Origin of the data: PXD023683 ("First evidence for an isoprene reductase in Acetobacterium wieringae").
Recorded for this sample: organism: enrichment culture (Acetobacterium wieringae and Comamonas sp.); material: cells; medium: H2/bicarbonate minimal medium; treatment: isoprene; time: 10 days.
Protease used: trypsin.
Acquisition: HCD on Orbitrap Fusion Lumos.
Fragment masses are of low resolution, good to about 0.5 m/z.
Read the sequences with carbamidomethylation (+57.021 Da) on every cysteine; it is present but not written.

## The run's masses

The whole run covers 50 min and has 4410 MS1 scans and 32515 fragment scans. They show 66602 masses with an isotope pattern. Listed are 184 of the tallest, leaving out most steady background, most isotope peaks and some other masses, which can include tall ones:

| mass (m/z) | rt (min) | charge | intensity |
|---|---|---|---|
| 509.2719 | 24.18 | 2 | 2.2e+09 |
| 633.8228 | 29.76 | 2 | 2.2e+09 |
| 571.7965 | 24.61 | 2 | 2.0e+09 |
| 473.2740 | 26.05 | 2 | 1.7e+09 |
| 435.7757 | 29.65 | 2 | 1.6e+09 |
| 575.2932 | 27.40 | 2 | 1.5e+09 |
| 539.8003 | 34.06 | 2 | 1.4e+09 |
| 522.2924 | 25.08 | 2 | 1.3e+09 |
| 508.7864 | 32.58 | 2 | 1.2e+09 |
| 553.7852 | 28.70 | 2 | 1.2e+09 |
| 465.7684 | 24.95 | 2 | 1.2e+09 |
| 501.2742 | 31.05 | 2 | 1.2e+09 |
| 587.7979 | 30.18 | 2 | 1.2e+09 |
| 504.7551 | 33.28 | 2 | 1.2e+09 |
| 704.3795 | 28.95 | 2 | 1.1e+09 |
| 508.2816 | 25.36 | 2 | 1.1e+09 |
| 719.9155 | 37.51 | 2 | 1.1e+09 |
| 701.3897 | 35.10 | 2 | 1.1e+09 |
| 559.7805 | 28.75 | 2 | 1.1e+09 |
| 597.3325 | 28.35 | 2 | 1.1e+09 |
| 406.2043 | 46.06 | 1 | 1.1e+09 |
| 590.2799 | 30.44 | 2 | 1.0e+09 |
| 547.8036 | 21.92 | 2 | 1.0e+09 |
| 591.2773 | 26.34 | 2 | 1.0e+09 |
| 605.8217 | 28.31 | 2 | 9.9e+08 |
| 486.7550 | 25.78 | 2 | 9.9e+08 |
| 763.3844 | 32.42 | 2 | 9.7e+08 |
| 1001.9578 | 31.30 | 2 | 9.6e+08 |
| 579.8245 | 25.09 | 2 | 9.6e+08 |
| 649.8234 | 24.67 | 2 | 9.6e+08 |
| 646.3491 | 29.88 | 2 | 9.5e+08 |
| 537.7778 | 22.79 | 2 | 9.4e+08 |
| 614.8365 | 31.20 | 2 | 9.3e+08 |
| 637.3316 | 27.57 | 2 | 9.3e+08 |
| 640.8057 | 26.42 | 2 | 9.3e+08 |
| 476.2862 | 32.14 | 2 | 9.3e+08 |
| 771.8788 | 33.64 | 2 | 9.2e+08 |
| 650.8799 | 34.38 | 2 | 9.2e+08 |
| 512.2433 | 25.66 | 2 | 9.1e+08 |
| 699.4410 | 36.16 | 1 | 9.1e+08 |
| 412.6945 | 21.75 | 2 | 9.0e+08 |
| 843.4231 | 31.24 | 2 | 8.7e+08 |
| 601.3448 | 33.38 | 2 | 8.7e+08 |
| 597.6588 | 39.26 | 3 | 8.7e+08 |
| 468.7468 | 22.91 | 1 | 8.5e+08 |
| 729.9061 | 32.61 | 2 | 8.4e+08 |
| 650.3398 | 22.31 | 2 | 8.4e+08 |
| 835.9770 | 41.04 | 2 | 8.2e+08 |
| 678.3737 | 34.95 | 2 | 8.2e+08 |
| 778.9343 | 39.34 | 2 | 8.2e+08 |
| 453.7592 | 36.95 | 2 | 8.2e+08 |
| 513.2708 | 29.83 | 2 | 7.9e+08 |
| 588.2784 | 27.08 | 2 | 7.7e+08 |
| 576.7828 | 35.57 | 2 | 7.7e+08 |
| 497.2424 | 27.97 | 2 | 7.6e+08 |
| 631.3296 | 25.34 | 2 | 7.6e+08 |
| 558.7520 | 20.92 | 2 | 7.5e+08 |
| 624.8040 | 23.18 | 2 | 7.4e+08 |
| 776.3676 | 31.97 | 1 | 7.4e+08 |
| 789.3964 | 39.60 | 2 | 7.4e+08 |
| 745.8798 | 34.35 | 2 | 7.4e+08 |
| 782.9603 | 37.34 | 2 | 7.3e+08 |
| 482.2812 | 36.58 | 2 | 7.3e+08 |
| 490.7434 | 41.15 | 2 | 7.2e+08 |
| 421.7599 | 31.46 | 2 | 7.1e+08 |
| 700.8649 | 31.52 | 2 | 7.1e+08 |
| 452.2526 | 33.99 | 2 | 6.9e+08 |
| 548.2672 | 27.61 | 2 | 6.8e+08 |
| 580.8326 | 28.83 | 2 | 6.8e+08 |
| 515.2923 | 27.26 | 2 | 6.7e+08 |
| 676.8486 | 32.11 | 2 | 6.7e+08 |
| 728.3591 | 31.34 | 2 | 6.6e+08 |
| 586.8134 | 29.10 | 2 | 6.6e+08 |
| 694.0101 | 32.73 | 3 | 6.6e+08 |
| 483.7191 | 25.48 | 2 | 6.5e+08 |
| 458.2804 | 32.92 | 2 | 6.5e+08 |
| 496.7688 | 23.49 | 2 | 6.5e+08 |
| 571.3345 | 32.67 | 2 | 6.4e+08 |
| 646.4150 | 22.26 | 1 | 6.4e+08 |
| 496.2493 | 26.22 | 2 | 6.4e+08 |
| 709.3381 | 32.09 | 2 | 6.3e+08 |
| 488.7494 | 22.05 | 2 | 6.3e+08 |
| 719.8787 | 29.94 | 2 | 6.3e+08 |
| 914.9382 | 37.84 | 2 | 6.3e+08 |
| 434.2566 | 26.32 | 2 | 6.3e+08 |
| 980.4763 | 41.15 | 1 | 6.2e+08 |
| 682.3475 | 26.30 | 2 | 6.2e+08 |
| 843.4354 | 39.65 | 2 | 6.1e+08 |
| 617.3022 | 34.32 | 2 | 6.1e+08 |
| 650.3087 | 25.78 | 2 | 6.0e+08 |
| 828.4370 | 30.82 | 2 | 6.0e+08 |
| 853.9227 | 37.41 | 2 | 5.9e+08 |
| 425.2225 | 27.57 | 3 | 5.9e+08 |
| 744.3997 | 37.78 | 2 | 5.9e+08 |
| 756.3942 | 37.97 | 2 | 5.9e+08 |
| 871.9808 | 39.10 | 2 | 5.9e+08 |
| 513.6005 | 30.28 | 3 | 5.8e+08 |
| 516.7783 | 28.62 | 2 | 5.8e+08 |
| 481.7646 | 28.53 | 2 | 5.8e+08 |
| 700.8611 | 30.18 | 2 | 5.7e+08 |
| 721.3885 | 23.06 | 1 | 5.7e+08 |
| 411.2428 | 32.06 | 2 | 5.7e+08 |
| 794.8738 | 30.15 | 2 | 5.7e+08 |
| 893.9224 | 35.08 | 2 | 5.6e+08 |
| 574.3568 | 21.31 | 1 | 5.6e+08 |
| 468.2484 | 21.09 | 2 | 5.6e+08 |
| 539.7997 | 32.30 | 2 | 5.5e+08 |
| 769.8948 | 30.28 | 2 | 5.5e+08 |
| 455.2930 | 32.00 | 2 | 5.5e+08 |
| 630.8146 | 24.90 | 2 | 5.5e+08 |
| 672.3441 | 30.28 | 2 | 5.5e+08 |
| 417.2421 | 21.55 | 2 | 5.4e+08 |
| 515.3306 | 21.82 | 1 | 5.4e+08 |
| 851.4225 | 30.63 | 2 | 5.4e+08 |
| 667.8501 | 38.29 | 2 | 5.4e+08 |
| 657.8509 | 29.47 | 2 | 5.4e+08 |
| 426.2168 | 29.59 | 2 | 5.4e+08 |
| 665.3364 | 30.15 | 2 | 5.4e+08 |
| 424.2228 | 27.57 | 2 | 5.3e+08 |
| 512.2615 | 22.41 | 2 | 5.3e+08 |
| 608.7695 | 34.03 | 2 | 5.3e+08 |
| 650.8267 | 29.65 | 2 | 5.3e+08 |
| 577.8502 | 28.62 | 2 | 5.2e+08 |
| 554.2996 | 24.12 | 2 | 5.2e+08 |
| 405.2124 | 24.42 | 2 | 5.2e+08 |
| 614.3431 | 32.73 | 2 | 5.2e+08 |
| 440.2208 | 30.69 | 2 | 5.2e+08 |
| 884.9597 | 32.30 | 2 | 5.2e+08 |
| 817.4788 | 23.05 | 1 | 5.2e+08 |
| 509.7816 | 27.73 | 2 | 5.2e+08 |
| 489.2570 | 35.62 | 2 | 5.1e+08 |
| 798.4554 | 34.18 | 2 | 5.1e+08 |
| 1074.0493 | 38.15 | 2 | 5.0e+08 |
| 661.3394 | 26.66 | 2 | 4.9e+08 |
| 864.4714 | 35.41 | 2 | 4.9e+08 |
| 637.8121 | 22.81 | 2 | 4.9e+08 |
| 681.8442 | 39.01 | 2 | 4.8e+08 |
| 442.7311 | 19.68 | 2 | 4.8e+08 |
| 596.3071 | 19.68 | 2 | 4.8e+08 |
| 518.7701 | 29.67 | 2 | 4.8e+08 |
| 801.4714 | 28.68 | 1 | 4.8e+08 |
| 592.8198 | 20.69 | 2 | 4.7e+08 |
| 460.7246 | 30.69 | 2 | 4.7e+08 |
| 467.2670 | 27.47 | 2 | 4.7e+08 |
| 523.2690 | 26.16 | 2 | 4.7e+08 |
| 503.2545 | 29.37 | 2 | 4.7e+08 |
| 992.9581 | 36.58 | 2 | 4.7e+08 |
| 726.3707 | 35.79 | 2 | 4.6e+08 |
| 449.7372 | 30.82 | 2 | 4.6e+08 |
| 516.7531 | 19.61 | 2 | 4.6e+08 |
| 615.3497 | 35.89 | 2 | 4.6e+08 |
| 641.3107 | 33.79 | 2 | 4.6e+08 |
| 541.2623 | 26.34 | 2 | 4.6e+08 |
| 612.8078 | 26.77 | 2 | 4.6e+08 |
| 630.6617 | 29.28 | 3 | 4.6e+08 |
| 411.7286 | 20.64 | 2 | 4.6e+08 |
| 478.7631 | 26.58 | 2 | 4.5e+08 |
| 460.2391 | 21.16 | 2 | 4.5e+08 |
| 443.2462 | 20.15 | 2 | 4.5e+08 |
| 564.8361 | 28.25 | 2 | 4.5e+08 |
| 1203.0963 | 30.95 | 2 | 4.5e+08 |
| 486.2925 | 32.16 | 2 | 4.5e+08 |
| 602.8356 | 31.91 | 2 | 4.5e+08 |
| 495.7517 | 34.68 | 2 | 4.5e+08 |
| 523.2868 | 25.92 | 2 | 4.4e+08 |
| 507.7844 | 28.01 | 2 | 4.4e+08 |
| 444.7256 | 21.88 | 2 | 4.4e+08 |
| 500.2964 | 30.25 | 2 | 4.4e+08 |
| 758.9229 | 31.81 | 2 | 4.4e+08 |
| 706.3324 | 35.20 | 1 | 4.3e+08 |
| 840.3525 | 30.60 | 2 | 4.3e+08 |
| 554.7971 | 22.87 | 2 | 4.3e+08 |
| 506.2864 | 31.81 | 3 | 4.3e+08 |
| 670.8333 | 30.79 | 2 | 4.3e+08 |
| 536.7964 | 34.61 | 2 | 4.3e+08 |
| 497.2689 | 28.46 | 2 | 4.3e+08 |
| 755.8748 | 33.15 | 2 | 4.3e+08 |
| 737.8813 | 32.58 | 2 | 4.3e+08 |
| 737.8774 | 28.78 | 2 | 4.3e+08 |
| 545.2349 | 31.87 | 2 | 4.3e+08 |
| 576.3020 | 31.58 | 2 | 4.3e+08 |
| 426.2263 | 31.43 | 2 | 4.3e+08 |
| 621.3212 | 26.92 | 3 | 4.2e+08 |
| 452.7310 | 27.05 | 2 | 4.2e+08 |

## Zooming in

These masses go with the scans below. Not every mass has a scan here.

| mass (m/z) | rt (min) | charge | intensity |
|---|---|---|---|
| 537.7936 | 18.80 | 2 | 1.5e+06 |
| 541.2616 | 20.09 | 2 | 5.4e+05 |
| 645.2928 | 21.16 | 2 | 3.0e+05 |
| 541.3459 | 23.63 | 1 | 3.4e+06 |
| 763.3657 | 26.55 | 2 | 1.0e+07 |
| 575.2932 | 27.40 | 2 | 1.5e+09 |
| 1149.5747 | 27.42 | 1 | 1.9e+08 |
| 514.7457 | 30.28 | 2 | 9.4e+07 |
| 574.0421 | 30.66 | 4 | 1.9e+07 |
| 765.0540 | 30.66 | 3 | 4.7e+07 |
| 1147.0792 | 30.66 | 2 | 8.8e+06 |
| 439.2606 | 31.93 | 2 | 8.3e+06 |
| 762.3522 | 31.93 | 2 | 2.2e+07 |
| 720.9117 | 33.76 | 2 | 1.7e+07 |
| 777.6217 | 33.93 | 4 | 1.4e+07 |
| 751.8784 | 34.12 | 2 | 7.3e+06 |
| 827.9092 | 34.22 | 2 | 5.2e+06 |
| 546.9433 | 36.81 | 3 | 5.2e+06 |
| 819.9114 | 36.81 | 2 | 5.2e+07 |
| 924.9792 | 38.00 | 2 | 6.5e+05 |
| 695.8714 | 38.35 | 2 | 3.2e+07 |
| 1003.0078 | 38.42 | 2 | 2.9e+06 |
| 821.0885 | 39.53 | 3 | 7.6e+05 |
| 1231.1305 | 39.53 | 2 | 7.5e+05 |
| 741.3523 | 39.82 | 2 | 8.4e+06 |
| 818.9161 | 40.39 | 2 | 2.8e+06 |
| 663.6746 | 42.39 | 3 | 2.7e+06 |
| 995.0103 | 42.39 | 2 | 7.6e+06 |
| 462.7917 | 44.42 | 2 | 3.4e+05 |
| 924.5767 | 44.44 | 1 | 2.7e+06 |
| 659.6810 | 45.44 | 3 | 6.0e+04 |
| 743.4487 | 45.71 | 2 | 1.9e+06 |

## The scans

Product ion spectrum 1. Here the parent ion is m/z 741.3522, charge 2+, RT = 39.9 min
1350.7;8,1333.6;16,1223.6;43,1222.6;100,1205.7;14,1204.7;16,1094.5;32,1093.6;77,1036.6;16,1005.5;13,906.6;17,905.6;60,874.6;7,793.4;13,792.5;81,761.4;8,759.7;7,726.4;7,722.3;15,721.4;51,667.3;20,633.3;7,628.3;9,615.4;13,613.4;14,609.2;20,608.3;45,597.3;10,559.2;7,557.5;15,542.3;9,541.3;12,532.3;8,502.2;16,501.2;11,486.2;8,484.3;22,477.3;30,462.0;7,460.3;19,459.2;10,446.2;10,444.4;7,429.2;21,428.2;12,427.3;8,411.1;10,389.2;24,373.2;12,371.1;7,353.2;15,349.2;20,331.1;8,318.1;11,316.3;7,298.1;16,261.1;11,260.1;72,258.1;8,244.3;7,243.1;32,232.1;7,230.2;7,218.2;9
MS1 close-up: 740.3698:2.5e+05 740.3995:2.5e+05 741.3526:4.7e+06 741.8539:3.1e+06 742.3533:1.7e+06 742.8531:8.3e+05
Possible peptides:
1. MQEGMLALMQMAK, confident, 99%
Peak annotations: y2 218.2, a2 232.1, b2-NH3 243.1, b2 260.1, y3-H2O 331.1, y3 349.2, b3-H2O 371.1, b3 389.2, b4-H2O 428.2, b4-NH3 429.2, b4 446.2, y4-H2O 459.2, y4-NH3 460.3, y4 477.3, b5-H2O 559.2, y5 608.3, y5 isotope 609.2, y6 721.4, y6 isotope 722.3, b7 761.4, y7 792.5, y7 isotope 793.4, b8 874.6, y8 905.6, y8 isotope 906.6, b9 1005.5, y9 1036.6, y10 1093.6, y10 isotope 1094.5, y11 1222.6, y11 isotope 1223.6, y12-NH3 1333.6, y12 1350.7

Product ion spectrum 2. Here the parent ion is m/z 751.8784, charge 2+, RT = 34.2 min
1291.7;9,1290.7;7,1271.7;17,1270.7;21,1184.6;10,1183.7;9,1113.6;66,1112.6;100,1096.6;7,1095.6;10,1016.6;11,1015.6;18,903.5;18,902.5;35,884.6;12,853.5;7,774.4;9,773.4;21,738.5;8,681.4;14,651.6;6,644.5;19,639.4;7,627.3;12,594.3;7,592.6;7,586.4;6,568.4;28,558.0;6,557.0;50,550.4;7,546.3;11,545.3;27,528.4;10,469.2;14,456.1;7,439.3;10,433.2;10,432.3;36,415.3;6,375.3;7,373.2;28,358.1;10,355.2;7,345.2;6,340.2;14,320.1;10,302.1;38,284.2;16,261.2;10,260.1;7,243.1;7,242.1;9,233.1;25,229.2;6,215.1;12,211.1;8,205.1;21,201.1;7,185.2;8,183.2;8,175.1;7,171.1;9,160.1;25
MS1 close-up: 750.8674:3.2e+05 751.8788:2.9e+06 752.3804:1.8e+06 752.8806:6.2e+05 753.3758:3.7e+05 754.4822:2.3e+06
Possible peptides:
1. MTSAPLEEVIGNNK, confident, 99%
Peak annotations: a2 205.1, b2-H2O 215.1, b2 233.1, y2 261.2, b3-H2O 302.1, b3 320.1, y3-NH3 358.1, b4-H2O 373.2, y3 375.3, y4-NH3 415.3, y4 432.3, y4 isotope 433.2, y5 545.3, y5 isotope 546.3, y10++ 557.0, y11++ 592.6, y6 644.5, y7 773.4, y7 isotope 774.4, y8 902.5, y8 isotope 903.5, y9 1015.6, y9 isotope 1016.6, y10-NH3 1095.6, y10-NH3 isotope 1096.6, y10 1112.6, y10 isotope 1113.6, y11 1183.7, y12 1270.7, y12 isotope 1271.7

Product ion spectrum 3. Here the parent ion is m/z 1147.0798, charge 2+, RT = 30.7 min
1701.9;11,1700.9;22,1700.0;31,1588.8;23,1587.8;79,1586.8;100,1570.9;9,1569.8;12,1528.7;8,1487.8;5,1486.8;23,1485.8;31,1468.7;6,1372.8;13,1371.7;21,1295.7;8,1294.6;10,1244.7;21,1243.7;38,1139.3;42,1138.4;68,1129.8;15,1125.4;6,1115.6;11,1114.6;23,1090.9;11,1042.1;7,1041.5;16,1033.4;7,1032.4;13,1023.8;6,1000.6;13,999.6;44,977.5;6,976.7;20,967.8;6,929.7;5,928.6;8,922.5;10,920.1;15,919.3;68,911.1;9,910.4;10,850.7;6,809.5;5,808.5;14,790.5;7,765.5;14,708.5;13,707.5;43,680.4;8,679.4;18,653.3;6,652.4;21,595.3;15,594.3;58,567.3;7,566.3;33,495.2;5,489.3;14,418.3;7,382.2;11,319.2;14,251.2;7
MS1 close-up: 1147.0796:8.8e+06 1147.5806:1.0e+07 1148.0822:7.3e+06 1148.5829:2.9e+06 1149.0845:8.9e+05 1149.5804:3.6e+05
Possible peptides:
1. LVEDHITNKEDAYIYAVGSR, confident, 99%
Peak annotations: y3 319.2, y4 418.3, y5 489.3, a5 566.3, b5 594.3, b5 isotope 595.3, y6 652.4, y6 isotope 653.3, a6 679.4, b6 707.5, b6 isotope 708.5, y7 765.5, b7-H2O 790.5, b7 808.5, b7 isotope 809.5, y15++ 850.7, y16++ 919.3, b8 922.5, y8 928.6, y8 isotope 929.7, y17++ 976.7, y9 999.6, y9 isotope 1000.6, y19++ 1090.9, y10 1114.6, y10 isotope 1115.6, p-H2O++ 1138.4, y11 1243.7, y11 isotope 1244.7, b11 1294.6, b11 isotope 1295.7, y12 1371.7, y12 isotope 1372.8, y13-NH3 1468.7, y13 1485.8, y13 isotope 1486.8, b13 1528.7, y14-NH3 1569.8, y14-NH3 isotope 1570.9, y14 1586.8, y14 isotope 1587.8, y15 1700.0, y15 isotope 1700.9

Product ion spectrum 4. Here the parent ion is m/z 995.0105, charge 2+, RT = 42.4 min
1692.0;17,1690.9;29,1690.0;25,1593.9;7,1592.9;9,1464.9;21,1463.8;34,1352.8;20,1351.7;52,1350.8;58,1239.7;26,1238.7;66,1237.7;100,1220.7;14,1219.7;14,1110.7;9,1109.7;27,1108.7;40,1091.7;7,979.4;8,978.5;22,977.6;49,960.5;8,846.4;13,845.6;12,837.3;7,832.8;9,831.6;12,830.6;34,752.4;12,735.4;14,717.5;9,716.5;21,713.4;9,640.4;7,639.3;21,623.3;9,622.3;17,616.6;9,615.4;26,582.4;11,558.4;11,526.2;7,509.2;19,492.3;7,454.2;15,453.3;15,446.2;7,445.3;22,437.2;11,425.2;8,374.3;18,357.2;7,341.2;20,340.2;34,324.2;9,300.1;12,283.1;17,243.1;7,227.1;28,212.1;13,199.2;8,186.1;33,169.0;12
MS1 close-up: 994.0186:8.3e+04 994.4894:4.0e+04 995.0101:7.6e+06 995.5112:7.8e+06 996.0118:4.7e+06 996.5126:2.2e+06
Possible peptides:
1. GQNPELIEMFNTGLANLK, confident, 99%
Peak annotations: b2-NH3 169.0, b2 186.1, y2-NH3 243.1, b3-NH3 283.1, b3 300.1, y3-NH3 357.2, y3 374.3, y4 445.3, y4 isotope 446.2, b5-NH3 509.2, b5 526.2, y5 558.4, y6 615.4, y6 isotope 616.6, b6-NH3 622.3, b6-NH3 isotope 623.3, b6 639.3, b6 isotope 640.4, y7 716.5, y7 isotope 717.5, b7-NH3 735.4, b7 752.4, y8 830.6, y8 isotope 831.6, y15++ 845.6, y9-NH3 960.5, y9 977.6, y9 isotope 978.5, y10-NH3 1091.7, y10 1108.7, y10 isotope 1109.7, y11-H2O 1219.7, y11-NH3 1220.7, y11 1237.7, y11 isotope 1238.7, y12 1350.8, y12 isotope 1351.7, y13 1463.8, y13 isotope 1464.9, y14 1592.9, y14 isotope 1593.9, y15 1690.0, y15 isotope 1690.9

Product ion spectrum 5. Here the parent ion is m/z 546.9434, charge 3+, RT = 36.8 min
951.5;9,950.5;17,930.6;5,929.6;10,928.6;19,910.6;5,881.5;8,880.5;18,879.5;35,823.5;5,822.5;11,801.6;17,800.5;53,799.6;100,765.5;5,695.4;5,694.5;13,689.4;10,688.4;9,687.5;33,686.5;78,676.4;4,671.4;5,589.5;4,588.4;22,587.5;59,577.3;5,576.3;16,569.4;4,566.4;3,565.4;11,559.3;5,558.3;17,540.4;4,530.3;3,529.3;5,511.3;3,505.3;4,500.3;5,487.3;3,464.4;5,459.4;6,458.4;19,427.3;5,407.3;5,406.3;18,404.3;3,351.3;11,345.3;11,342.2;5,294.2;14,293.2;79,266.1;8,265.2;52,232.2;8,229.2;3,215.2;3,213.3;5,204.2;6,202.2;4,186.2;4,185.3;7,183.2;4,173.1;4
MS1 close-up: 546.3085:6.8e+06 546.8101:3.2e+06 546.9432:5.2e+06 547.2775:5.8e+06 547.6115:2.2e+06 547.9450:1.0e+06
Possible peptides:
1. TAGMSGAIAGGAETLFGK, confident, 99%
Peak annotations: b2 173.1, a3 202.2, y2 204.2, b8++ 345.3, y3 351.3, y4 464.4, b6-H2O 487.3, b6 505.3, b7-H2O 558.3, b7-H2O isotope 559.3, y5 565.4, y5 isotope 566.4, b7 576.3, b7 isotope 577.3, y13-H2O++ 587.5, b8-H2O 671.4, y6-H2O 676.4, b8 689.4, y6 694.5, y6 isotope 695.4, y7 765.5, y8 822.5, y8 isotope 823.5, y9 879.5, y9 isotope 880.5, y10 950.5, y10 isotope 951.5

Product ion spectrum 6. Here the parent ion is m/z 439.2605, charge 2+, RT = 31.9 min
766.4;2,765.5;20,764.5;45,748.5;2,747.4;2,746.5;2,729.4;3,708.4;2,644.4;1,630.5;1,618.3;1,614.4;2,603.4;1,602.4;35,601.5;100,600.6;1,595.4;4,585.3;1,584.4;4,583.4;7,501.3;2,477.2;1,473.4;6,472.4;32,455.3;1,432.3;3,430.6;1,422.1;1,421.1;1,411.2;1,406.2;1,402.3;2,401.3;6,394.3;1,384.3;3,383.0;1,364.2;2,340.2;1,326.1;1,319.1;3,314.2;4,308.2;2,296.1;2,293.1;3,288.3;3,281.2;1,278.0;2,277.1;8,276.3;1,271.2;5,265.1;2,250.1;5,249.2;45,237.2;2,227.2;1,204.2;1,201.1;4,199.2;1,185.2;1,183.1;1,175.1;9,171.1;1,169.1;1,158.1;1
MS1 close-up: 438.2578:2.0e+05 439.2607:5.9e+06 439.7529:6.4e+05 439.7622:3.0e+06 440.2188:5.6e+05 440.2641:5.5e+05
Possible peptides:
1. LYEALIR, tentative, 50%
2. IYEALLR, tentative, 50%
The I/L forms fit the peaks equally well.
Peak annotations for the first candidate: y1 175.1, a2 249.2, y2-NH3 271.2, b2 277.1, y2 288.3, y3-NH3 384.3, y3 401.3, y3 isotope 402.3, y4 472.4, y4 isotope 473.4, y5-H2O 583.4, y5 601.5, y5 isotope 602.4, y6-NH3 747.4, y6 764.5, y6 isotope 765.5

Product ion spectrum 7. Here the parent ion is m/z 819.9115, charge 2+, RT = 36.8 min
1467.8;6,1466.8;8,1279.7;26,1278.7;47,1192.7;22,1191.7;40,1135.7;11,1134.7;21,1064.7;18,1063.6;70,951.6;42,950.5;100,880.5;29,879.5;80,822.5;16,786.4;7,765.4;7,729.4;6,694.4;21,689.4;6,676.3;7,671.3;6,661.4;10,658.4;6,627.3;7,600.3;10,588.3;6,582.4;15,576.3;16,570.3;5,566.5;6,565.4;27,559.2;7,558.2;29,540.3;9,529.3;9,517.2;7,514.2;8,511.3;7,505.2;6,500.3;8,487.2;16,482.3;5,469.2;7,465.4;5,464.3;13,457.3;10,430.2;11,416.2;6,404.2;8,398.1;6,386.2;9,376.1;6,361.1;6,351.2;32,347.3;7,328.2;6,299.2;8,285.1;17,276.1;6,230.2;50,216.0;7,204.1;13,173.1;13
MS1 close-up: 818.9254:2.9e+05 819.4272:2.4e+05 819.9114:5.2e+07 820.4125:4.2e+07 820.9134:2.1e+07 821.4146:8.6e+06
Same neutral mass as scan 5, at another charge and at about the same time. The peaks in common include scan 5's y3, y4, y5, y6, y7, y8, y9 and y10.
Possible peptides:
1. TAGMSGAIAGGAETLFGK, confident, 99%
Peak annotations: b2 173.1, y2 204.1, b3 230.2, y3 351.2, b4 361.1, b5-H2O 430.2, y4 464.3, y4 isotope 465.4, b6-H2O 487.2, b6 505.2, b7-H2O 558.2, b7-H2O isotope 559.2, y5 565.4, y5 isotope 566.5, b7 576.3, a8 661.4, b8-H2O 671.3, y6-H2O 676.3, b8 689.4, y6 694.4, y7 765.4, y8 822.5, y9 879.5, y9 isotope 880.5, y10 950.5, y10 isotope 951.6, y11 1063.6, y11 isotope 1064.7, y12 1134.7, y12 isotope 1135.7, y13 1191.7, y13 isotope 1192.7, y14 1278.7, y14 isotope 1279.7, y16 1466.8, y16 isotope 1467.8

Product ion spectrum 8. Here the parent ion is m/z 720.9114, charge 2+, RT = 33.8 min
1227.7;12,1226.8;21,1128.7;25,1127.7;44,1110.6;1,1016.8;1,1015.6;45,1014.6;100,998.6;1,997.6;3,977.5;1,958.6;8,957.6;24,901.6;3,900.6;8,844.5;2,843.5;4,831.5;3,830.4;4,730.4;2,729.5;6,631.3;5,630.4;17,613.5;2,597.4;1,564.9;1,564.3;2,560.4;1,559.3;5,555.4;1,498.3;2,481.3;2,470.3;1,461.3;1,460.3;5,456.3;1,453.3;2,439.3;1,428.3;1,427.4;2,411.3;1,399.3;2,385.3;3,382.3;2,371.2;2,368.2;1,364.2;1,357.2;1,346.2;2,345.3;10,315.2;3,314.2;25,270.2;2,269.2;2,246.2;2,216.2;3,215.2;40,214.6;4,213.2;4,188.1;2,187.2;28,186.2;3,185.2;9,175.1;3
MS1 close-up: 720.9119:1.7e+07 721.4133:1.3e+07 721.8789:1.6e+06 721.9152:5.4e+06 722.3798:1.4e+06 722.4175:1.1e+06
Possible peptides:
1. TIVIGGGNVAVDVAR, confident, 99%
Peak annotations: y1 175.1, a2 187.2, b2 215.2, y2 246.2, b3 314.2, y3 345.3, a4 399.3, y4 460.3, y4 isotope 461.3, y5 559.3, y5 isotope 560.4, y12++ 564.3, y6 630.4, y6 isotope 631.3, y7 729.5, y7 isotope 730.4, y8 843.5, y8 isotope 844.5, y9 900.6, y9 isotope 901.6, y10 957.6, y10 isotope 958.6, y11-NH3 997.6, y11-NH3 isotope 998.6, y11 1014.6, y11 isotope 1015.6, y12 1127.7, y12 isotope 1128.7, y13 1226.8, y13 isotope 1227.7

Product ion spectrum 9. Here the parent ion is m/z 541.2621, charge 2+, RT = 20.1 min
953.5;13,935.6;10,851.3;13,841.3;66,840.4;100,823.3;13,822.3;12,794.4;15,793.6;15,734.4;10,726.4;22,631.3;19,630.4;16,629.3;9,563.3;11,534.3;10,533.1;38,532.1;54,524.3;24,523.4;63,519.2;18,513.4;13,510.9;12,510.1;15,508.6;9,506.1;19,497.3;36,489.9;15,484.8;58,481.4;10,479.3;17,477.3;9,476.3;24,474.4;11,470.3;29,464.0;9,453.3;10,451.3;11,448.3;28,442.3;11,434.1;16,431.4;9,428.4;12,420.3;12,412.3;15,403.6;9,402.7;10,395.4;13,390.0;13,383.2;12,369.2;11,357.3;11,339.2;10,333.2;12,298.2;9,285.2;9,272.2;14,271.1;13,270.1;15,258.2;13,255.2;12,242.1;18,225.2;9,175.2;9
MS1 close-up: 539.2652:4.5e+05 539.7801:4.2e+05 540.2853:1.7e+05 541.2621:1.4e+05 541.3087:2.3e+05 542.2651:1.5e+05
Possible peptides:
1. LKNYDN(deam)GEK, tentative, 50%
2. IKM(ox)SSENEK, tentative, 50%
The fragments do not clearly separate these candidates.
Peak annotations for the first candidate: b2-NH3 225.2, b2 242.1, y2-H2O 258.2, y3 333.2, b3-NH3 339.2, y4 448.3, y8++ 484.8, p-H2O++ 532.1, y5 563.3, y6 726.4, y7-NH3 823.3, y7 840.4, y7 isotope 841.3

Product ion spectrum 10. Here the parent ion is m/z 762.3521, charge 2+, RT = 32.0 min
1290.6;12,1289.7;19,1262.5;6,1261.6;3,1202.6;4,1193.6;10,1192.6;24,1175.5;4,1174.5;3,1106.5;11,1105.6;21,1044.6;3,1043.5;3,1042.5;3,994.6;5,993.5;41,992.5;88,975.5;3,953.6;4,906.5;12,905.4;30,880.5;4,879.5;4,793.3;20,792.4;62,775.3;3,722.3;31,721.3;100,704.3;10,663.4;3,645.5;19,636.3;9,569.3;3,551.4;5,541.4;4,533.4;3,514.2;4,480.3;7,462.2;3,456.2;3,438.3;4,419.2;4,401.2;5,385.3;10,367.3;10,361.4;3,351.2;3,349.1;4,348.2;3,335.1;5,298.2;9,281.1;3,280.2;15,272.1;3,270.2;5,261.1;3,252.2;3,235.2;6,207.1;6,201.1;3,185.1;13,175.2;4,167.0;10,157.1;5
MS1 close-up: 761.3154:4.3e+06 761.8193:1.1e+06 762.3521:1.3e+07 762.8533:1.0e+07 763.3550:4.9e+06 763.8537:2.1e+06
Possible peptides:
1. YAPSISLAPCECR, confident, 99%
Peak annotations: y1-H2O 157.1, y1 175.2, a2 207.1, b2 235.2, y2 335.1, b4-H2O 401.2, b4 419.2, b5-H2O 514.2, y11-H2O++ 636.3, y11++ 645.5, y5-NH3 704.3, y5 721.3, y5 isotope 722.3, y6-NH3 775.3, y6 792.4, y6 isotope 793.3, y7 905.4, y7 isotope 906.5, y8-NH3 975.5, y8 992.5, y8 isotope 993.5, b10-H2O 1042.5, b10-H2O isotope 1043.5, y9 1105.6, y9 isotope 1106.5, y10-H2O 1174.5, y10-NH3 1175.5, y10 1192.6, y10 isotope 1193.6, y11 1289.7, y11 isotope 1290.6

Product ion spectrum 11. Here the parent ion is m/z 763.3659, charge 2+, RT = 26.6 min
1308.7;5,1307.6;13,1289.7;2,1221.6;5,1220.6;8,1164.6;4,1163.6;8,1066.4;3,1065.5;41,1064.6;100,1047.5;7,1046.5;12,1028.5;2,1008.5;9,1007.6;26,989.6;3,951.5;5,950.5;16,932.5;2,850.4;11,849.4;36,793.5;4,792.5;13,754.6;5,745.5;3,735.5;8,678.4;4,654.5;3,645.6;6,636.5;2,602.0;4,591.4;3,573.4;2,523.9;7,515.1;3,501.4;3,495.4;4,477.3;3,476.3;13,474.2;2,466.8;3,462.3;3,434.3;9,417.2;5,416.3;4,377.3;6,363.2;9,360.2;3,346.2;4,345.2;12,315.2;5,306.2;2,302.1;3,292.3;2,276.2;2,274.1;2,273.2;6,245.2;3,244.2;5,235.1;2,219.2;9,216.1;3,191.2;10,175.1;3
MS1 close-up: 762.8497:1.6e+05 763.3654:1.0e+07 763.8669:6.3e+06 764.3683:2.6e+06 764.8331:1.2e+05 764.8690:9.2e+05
Possible peptides:
1. AFSGVGGTGGGSDVTTR, confident, 99%
Peak annotations: y1 175.1, a2 191.2, b2 219.2, y2 276.2, b3 306.2, b4-H2O 345.2, y3-NH3 360.2, b4 363.2, y3 377.3, a5 434.3, b5 462.3, y4 476.3, y4 isotope 477.3, b6-H2O 501.4, y5 591.4, y15++ 654.5, y6 678.4, y7 735.5, y8 792.5, y8 isotope 793.5, y9 849.4, y9 isotope 850.4, y10-H2O 932.5, y10 950.5, y10 isotope 951.5, y11-H2O 989.6, y11 1007.6, y11 isotope 1008.5, y12-H2O 1046.5, y12 1064.6, y12 isotope 1065.5, y13 1163.6, y13 isotope 1164.6, y14 1220.6, y14 isotope 1221.6, y15-H2O 1289.7, y15 1307.6, y15 isotope 1308.7

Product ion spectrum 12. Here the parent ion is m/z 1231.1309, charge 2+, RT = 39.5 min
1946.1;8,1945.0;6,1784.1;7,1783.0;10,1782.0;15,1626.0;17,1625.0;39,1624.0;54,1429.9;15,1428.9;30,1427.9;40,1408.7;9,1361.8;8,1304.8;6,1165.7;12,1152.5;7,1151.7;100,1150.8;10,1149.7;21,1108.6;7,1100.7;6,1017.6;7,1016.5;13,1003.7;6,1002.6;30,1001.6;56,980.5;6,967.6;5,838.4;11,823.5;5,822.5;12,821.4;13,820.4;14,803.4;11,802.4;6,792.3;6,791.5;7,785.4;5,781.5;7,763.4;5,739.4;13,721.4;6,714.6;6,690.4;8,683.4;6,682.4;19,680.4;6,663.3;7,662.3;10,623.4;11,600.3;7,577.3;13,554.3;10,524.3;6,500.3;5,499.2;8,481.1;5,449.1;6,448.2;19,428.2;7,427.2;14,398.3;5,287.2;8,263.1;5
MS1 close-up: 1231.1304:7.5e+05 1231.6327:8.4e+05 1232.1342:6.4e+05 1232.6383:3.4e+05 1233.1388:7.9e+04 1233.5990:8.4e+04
Possible peptides:
1. ANTETYGTPVPTEVPLTIEKGPF, confident, 99%
Peak annotations: y2 263.1, b3 287.2, b4-H2O 398.3, y4 448.2, y4 isotope 449.1, b5-H2O 499.2, y5 577.3, b6-H2O 662.3, b6 680.4, y6 690.4, y13++ 714.6, y7 791.5, b8-H2O 820.4, b8 838.4, y9 1001.6, y9 isotope 1002.6, b10-H2O 1016.5, y10 1100.7, b13 1361.8, y13 1427.9, y13 isotope 1428.9, y15 1624.0, y15 isotope 1625.0, y17 1782.0, y17 isotope 1783.0, y18 1945.0, y18 isotope 1946.1

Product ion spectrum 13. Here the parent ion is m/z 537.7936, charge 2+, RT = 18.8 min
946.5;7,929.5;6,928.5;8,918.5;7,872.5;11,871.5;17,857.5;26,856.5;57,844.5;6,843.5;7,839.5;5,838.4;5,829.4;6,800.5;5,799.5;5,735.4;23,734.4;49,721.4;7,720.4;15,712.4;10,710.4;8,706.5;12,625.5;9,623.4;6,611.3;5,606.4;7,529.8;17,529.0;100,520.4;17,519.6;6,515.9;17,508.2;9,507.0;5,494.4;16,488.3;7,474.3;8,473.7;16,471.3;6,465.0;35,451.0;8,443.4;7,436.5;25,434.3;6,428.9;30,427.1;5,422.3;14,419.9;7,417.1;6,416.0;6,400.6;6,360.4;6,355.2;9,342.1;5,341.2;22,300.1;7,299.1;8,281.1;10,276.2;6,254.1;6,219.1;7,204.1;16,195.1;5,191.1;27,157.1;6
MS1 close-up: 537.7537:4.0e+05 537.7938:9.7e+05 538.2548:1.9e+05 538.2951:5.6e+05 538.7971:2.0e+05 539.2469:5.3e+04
Possible peptides:
1. RPTPPGQHGK, confident, 99%
Peak annotations: y2 204.1, b2 254.1, y3 341.2, b3 355.2, b4-H2O 434.3, b8++ 436.5, b9++ 465.0, p-H2O++ 529.0, y6 623.4, y7 720.4, y7 isotope 721.4, b7 734.4, b7 isotope 735.4, a8 843.5, b8 871.5, b8 isotope 872.5, y9 918.5, b9 928.5, b9 isotope 929.5

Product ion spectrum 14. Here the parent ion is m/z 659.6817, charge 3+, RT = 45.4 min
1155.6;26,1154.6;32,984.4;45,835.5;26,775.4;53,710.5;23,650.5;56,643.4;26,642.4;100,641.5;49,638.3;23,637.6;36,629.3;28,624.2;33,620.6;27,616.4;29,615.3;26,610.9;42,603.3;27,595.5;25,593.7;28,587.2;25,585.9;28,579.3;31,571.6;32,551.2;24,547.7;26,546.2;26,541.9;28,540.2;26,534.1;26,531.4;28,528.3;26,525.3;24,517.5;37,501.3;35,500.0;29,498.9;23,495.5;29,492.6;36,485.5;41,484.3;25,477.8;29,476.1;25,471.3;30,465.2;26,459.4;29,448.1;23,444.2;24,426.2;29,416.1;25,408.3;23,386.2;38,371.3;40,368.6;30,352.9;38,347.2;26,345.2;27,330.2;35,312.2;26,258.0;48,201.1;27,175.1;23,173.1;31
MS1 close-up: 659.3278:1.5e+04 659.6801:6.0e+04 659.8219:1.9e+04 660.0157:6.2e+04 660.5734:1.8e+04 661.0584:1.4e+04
Possible peptides: unidentified

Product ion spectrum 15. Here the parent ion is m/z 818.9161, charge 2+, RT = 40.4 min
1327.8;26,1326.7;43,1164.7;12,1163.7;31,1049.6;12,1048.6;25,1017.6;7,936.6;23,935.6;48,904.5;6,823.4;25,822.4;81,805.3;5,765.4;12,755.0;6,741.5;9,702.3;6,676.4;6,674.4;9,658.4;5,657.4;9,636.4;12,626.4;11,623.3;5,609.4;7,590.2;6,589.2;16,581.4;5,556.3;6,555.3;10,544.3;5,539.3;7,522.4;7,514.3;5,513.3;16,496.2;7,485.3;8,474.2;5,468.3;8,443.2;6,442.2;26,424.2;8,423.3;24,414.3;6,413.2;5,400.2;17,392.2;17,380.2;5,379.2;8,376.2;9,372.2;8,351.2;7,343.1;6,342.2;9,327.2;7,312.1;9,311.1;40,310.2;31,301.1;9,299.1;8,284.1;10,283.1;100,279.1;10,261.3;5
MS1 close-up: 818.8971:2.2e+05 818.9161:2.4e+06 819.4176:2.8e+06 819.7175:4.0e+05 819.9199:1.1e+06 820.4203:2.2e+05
Possible peptides:
1. FYYDLLGENVLYK, confident, 99%
Peak annotations: a2 283.1, y2 310.2, b2 311.1, y3 423.3, y3 isotope 424.2, y8++ 468.3, b3 474.2, y4 522.4, b4 589.2, b4 isotope 590.2, y5 636.4, a5 674.4, b5 702.3, y6 765.4, y7-NH3 805.3, y7 822.4, y7 isotope 823.4, y8 935.6, y8 isotope 936.6, y9 1048.6, y9 isotope 1049.6, y10 1163.7, y10 isotope 1164.7, y11 1326.7, y11 isotope 1327.8

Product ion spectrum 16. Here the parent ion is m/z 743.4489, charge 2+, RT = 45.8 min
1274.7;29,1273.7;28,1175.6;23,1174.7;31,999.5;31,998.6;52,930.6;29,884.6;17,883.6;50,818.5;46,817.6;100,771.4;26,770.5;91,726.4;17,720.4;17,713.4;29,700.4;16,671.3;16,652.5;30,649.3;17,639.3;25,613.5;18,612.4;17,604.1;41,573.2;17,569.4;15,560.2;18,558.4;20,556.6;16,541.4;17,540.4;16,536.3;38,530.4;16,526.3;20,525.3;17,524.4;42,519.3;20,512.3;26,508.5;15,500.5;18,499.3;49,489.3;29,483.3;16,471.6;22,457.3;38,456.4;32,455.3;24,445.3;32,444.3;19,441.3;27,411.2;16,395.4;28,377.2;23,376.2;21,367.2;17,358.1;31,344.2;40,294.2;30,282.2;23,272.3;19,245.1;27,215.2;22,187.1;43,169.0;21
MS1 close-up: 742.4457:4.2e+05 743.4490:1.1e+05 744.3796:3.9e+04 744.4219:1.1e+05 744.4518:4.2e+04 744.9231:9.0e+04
Possible peptides: not identified

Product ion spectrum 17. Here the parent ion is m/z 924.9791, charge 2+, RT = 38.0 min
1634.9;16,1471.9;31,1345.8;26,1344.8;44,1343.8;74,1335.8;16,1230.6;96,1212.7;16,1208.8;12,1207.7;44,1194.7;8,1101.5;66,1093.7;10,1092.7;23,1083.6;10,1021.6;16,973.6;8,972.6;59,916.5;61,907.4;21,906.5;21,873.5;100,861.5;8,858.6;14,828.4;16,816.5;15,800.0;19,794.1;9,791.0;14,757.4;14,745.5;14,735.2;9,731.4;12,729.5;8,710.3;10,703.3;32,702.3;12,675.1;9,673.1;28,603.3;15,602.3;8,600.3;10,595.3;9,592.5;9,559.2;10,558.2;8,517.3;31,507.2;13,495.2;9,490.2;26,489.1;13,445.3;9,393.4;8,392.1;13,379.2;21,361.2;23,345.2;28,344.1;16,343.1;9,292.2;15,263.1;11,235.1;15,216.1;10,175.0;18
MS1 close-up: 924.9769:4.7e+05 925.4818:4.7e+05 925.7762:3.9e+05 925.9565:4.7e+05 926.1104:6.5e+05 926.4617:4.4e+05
Possible peptides:
1. YVELHDAYLSVAEALR, confident, 99%
Peak annotations: a2 235.1, b2 263.1, b3 392.1, y12++ 673.1, y7 745.5, b6 757.4, y14++ 794.1, b7 828.4, y8 858.6, y9 1021.6, y10 1092.7, y10 isotope 1093.7, y11 1207.7, y11 isotope 1208.8, b12-H2O 1343.8, y12 1344.8, y12 isotope 1345.8

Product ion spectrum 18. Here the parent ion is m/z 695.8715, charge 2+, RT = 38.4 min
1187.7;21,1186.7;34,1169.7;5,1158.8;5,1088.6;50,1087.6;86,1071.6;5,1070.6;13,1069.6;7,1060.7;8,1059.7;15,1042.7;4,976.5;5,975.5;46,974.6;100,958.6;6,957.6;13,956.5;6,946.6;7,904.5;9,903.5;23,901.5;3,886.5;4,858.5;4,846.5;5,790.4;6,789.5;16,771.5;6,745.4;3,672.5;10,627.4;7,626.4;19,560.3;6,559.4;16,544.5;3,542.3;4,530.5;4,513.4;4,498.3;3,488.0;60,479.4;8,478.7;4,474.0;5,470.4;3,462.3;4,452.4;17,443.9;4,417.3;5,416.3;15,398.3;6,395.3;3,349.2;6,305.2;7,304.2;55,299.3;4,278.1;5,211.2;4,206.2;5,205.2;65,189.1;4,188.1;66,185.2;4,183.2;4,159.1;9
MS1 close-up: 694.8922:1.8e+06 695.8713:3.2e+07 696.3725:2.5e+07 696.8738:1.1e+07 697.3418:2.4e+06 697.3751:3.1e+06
Possible peptides:
1. KTGEPIYNAIVW, confident, 99%
Peak annotations: imm. W 159.1, y1-NH3 188.1, y1 205.2, y2 304.2, b4-H2O 398.3, b4 416.3, y3 417.3, b8++ 452.4, y4-H2O 470.4, b9++ 488.0, b5 513.4, b6 626.4, b6 isotope 627.4, b7-H2O 771.5, b7 789.5, b7 isotope 790.4, b8-NH3 886.5, b8 903.5, b8 isotope 904.5, a9 946.6, b9-H2O 956.5, b9-NH3 957.6, b9 974.6, a10 1059.7, b10-H2O 1069.6, b10-NH3 1070.6, b10-NH3 isotope 1071.6, b10 1087.6, b10 isotope 1088.6, a11 1158.8, b11-NH3 1169.7, b11 1186.7, b11 isotope 1187.7

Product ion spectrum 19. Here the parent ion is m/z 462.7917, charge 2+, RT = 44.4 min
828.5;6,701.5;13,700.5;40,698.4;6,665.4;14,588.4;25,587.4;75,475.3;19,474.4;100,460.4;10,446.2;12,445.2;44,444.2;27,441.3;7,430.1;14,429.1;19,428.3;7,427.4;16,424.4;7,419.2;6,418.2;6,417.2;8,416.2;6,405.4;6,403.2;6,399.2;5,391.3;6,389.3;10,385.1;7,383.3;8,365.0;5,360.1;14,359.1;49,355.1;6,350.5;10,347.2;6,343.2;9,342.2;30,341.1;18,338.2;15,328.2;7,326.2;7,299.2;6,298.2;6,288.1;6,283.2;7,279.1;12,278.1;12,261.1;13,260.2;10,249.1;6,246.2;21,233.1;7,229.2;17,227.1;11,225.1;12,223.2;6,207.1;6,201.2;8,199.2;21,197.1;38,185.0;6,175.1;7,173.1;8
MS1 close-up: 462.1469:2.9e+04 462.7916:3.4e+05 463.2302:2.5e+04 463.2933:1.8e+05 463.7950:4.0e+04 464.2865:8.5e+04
Possible peptides:
1. (pyro)-QILIDLVK, confident, 99%
Peak annotations: a2 197.1, b2-H2O 207.1, b2 225.1, y2-NH3 229.2, y2 246.2, b3 338.2, y4 474.4, y4 isotope 475.3, y5 587.4, y5 isotope 588.4, y6 700.5, y6 isotope 701.5

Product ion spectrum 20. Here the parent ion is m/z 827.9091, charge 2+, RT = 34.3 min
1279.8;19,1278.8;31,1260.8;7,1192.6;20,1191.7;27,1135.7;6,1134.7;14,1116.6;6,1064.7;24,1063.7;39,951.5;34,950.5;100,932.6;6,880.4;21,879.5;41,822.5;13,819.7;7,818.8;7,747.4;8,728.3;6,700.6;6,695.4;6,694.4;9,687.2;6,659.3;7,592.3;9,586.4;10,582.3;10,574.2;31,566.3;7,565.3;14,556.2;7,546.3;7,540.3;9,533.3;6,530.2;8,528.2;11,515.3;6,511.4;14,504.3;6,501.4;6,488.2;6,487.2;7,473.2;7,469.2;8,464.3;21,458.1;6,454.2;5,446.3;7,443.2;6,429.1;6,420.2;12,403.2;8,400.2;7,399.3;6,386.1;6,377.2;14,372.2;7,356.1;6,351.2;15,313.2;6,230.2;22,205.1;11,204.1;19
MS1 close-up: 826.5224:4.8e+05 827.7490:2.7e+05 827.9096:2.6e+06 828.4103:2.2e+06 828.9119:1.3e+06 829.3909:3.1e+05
Against scan 7, the neutral mass is about 16.00 Da heavier. The peaks in common include that scan's y6, y8, y9, y10, y11, y12, y13 and y14. Shifted by that mass: that scan's b4 to 377.2, b7 to 592.3.
Possible peptides:
1. TAGM(ox)SGAIAGGAETLFGK, confident, 99%
Peak annotations: y2 204.1, b3 230.2, y3 351.2, b4 377.2, y4 or b5 464.3, y5 565.3, y5 isotope 566.3, b7-H2O 574.2, b7 592.3, y6 694.4, y7-H2O 747.4, y8 822.5, y9 879.5, y9 isotope 880.4, y10-H2O 932.6, y10 950.5, y10 isotope 951.5, y11 1063.7, y11 isotope 1064.7, y12-H2O 1116.6, y12 1134.7, y12 isotope 1135.7, y13 1191.7, y13 isotope 1192.6, y14-H2O 1260.8, y14 1278.8, y14 isotope 1279.8

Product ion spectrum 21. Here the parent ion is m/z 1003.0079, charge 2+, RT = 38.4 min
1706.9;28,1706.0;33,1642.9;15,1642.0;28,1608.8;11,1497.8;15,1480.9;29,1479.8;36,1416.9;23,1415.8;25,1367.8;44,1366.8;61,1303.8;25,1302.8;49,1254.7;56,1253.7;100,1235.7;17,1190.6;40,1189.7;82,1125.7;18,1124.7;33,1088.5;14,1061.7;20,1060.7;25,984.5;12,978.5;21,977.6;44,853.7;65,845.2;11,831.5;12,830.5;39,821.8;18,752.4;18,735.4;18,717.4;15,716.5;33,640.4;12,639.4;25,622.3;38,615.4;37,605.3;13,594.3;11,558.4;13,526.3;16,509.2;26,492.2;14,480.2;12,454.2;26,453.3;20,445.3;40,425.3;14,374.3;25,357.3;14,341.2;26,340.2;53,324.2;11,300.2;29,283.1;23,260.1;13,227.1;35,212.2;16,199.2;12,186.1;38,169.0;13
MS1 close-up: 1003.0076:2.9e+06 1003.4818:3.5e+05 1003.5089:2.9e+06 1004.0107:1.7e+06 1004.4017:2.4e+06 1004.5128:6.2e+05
Relative to scan 4, this peptide measures about 15.99 Da heavier. Shared peaks include that scan's b7, y3, y4, y5, y6, y7, y8 and y9. Shifted by that mass: that scan's y10 to 1124.7, y11 to 1253.7, y12 to 1366.8, y13 to 1479.8, y14 to 1608.8.
Possible peptides:
1. GQNPELIEM(ox)FNTGLANLK, confident, 99%
Peak annotations: b2-NH3 169.0, b2 186.1, y2 260.1, b3-NH3 283.1, b3 300.2, y3-NH3 357.3, y3 374.3, y4 445.3, b5-NH3 509.2, b5 526.3, y5 558.4, y6 615.4, b6-NH3 622.3, b6 639.4, b6 isotope 640.4, y7 716.5, y7 isotope 717.4, b7-NH3 735.4, b7 752.4, y8 830.5, y8 isotope 831.5, y15++ 853.7, y9 977.6, y9 isotope 978.5, y10 1124.7, y10 isotope 1125.7, y11-H2O 1235.7, y11 1253.7, y11 isotope 1254.7, y12 1366.8, y12 isotope 1367.8, y13 1479.8, y13 isotope 1480.9, y14 1608.8, y15 1706.0, y15 isotope 1706.9

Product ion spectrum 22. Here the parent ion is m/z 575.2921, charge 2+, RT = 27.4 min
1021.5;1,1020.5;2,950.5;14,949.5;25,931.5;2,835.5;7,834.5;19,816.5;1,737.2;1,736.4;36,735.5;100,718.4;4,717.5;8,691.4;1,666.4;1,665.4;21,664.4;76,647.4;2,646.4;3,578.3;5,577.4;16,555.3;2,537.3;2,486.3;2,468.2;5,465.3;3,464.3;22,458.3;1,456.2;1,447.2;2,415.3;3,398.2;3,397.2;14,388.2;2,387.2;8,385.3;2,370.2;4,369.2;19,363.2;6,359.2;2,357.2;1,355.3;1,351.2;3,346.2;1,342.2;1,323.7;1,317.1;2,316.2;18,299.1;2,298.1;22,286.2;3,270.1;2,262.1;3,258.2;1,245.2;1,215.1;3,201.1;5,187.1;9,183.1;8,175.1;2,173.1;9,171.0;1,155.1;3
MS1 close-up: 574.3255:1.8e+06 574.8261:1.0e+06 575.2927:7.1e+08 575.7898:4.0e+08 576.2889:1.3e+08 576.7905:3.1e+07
Possible peptides:
1. EADVASLTTSR, confident, 99%
Peak annotations: a2 173.1, y1 175.1, b2-H2O 183.1, b2 201.1, y2 262.1, b3-H2O 298.1, b3 316.2, y3 363.2, a4 387.2, b4-H2O 397.2, b4 415.3, y4 464.3, y4 isotope 465.3, b5-H2O 468.2, b5 486.3, b6-H2O 555.3, y5 577.4, y5 isotope 578.3, y6-H2O 646.4, y6 664.4, y6 isotope 665.4, y7-H2O 717.5, y7 735.5, y7 isotope 736.4, y8 834.5, y8 isotope 835.5, y9 949.5, y9 isotope 950.5, y10 1020.5, y10 isotope 1021.5

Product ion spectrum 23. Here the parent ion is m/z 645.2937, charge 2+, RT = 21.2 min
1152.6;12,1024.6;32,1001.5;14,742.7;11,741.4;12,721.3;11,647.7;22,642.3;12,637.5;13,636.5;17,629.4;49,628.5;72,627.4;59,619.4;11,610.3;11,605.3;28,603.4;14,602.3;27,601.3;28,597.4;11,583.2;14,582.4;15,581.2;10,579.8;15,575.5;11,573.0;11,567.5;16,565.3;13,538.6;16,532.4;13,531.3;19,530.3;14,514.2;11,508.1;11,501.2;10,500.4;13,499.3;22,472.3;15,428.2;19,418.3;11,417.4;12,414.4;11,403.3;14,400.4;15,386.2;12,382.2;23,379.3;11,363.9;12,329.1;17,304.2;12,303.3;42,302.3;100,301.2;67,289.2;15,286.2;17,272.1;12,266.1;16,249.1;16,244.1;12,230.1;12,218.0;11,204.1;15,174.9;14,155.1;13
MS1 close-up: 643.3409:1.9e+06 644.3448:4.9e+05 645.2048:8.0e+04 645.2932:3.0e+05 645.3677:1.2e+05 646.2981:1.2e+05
Possible peptides:
1. HQDSTATMEAAK, confident, 99%
Peak annotations: y2 218.0, b2-NH3 249.1, b2 266.1, y3-NH3 272.1, y3 289.2, y5-H2O 531.3, p-H2O++ 636.5, y7 721.3, b7 741.4, b9 1001.5, y10 1024.6, y11 1152.6

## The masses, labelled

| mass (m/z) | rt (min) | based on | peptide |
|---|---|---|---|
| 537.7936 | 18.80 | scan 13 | RPTPPGQHGK |
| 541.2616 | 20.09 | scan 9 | LKNYDN(deam)GEK (only a guess) |
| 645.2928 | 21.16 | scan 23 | HQDSTATMEAAK |
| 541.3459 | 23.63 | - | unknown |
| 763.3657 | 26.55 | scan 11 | AFSGVGGTGGGSDVTTR |
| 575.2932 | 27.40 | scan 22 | EADVASLTTSR |
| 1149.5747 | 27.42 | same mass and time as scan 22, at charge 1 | EADVASLTTSR |
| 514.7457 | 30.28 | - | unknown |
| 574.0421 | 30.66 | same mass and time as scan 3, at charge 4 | LVEDHITNKEDAYIYAVGSR |
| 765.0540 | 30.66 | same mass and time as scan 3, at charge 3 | LVEDHITNKEDAYIYAVGSR |
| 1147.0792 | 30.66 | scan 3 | LVEDHITNKEDAYIYAVGSR |
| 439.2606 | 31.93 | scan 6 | LYEALIR (I or L uncertain) |
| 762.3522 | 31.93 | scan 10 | YAPSISLAPCECR |
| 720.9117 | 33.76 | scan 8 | TIVIGGGNVAVDVAR |
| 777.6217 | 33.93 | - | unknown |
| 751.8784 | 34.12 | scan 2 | MTSAPLEEVIGNNK |
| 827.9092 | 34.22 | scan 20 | TAGM(ox)SGAIAGGAETLFGK |
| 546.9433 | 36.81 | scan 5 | TAGMSGAIAGGAETLFGK |
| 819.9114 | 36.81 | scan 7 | TAGMSGAIAGGAETLFGK |
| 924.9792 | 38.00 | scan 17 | YVELHDAYLSVAEALR |
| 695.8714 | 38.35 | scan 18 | KTGEPIYNAIVW |
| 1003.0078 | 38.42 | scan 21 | GQNPELIEM(ox)FNTGLANLK |
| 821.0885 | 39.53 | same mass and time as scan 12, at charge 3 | ANTETYGTPVPTEVPLTIEKGPF |
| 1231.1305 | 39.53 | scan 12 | ANTETYGTPVPTEVPLTIEKGPF |
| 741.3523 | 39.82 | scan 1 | MQEGMLALMQMAK |
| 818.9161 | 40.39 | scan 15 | FYYDLLGENVLYK |
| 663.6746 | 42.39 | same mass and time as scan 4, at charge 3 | GQNPELIEMFNTGLANLK |
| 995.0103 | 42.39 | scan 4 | GQNPELIEMFNTGLANLK |
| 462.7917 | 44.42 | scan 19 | (pyro)-QILIDLVK |
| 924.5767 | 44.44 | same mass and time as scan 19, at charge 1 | (pyro)-QILIDLVK |
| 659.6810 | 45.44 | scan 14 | unknown |
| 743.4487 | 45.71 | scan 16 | unknown |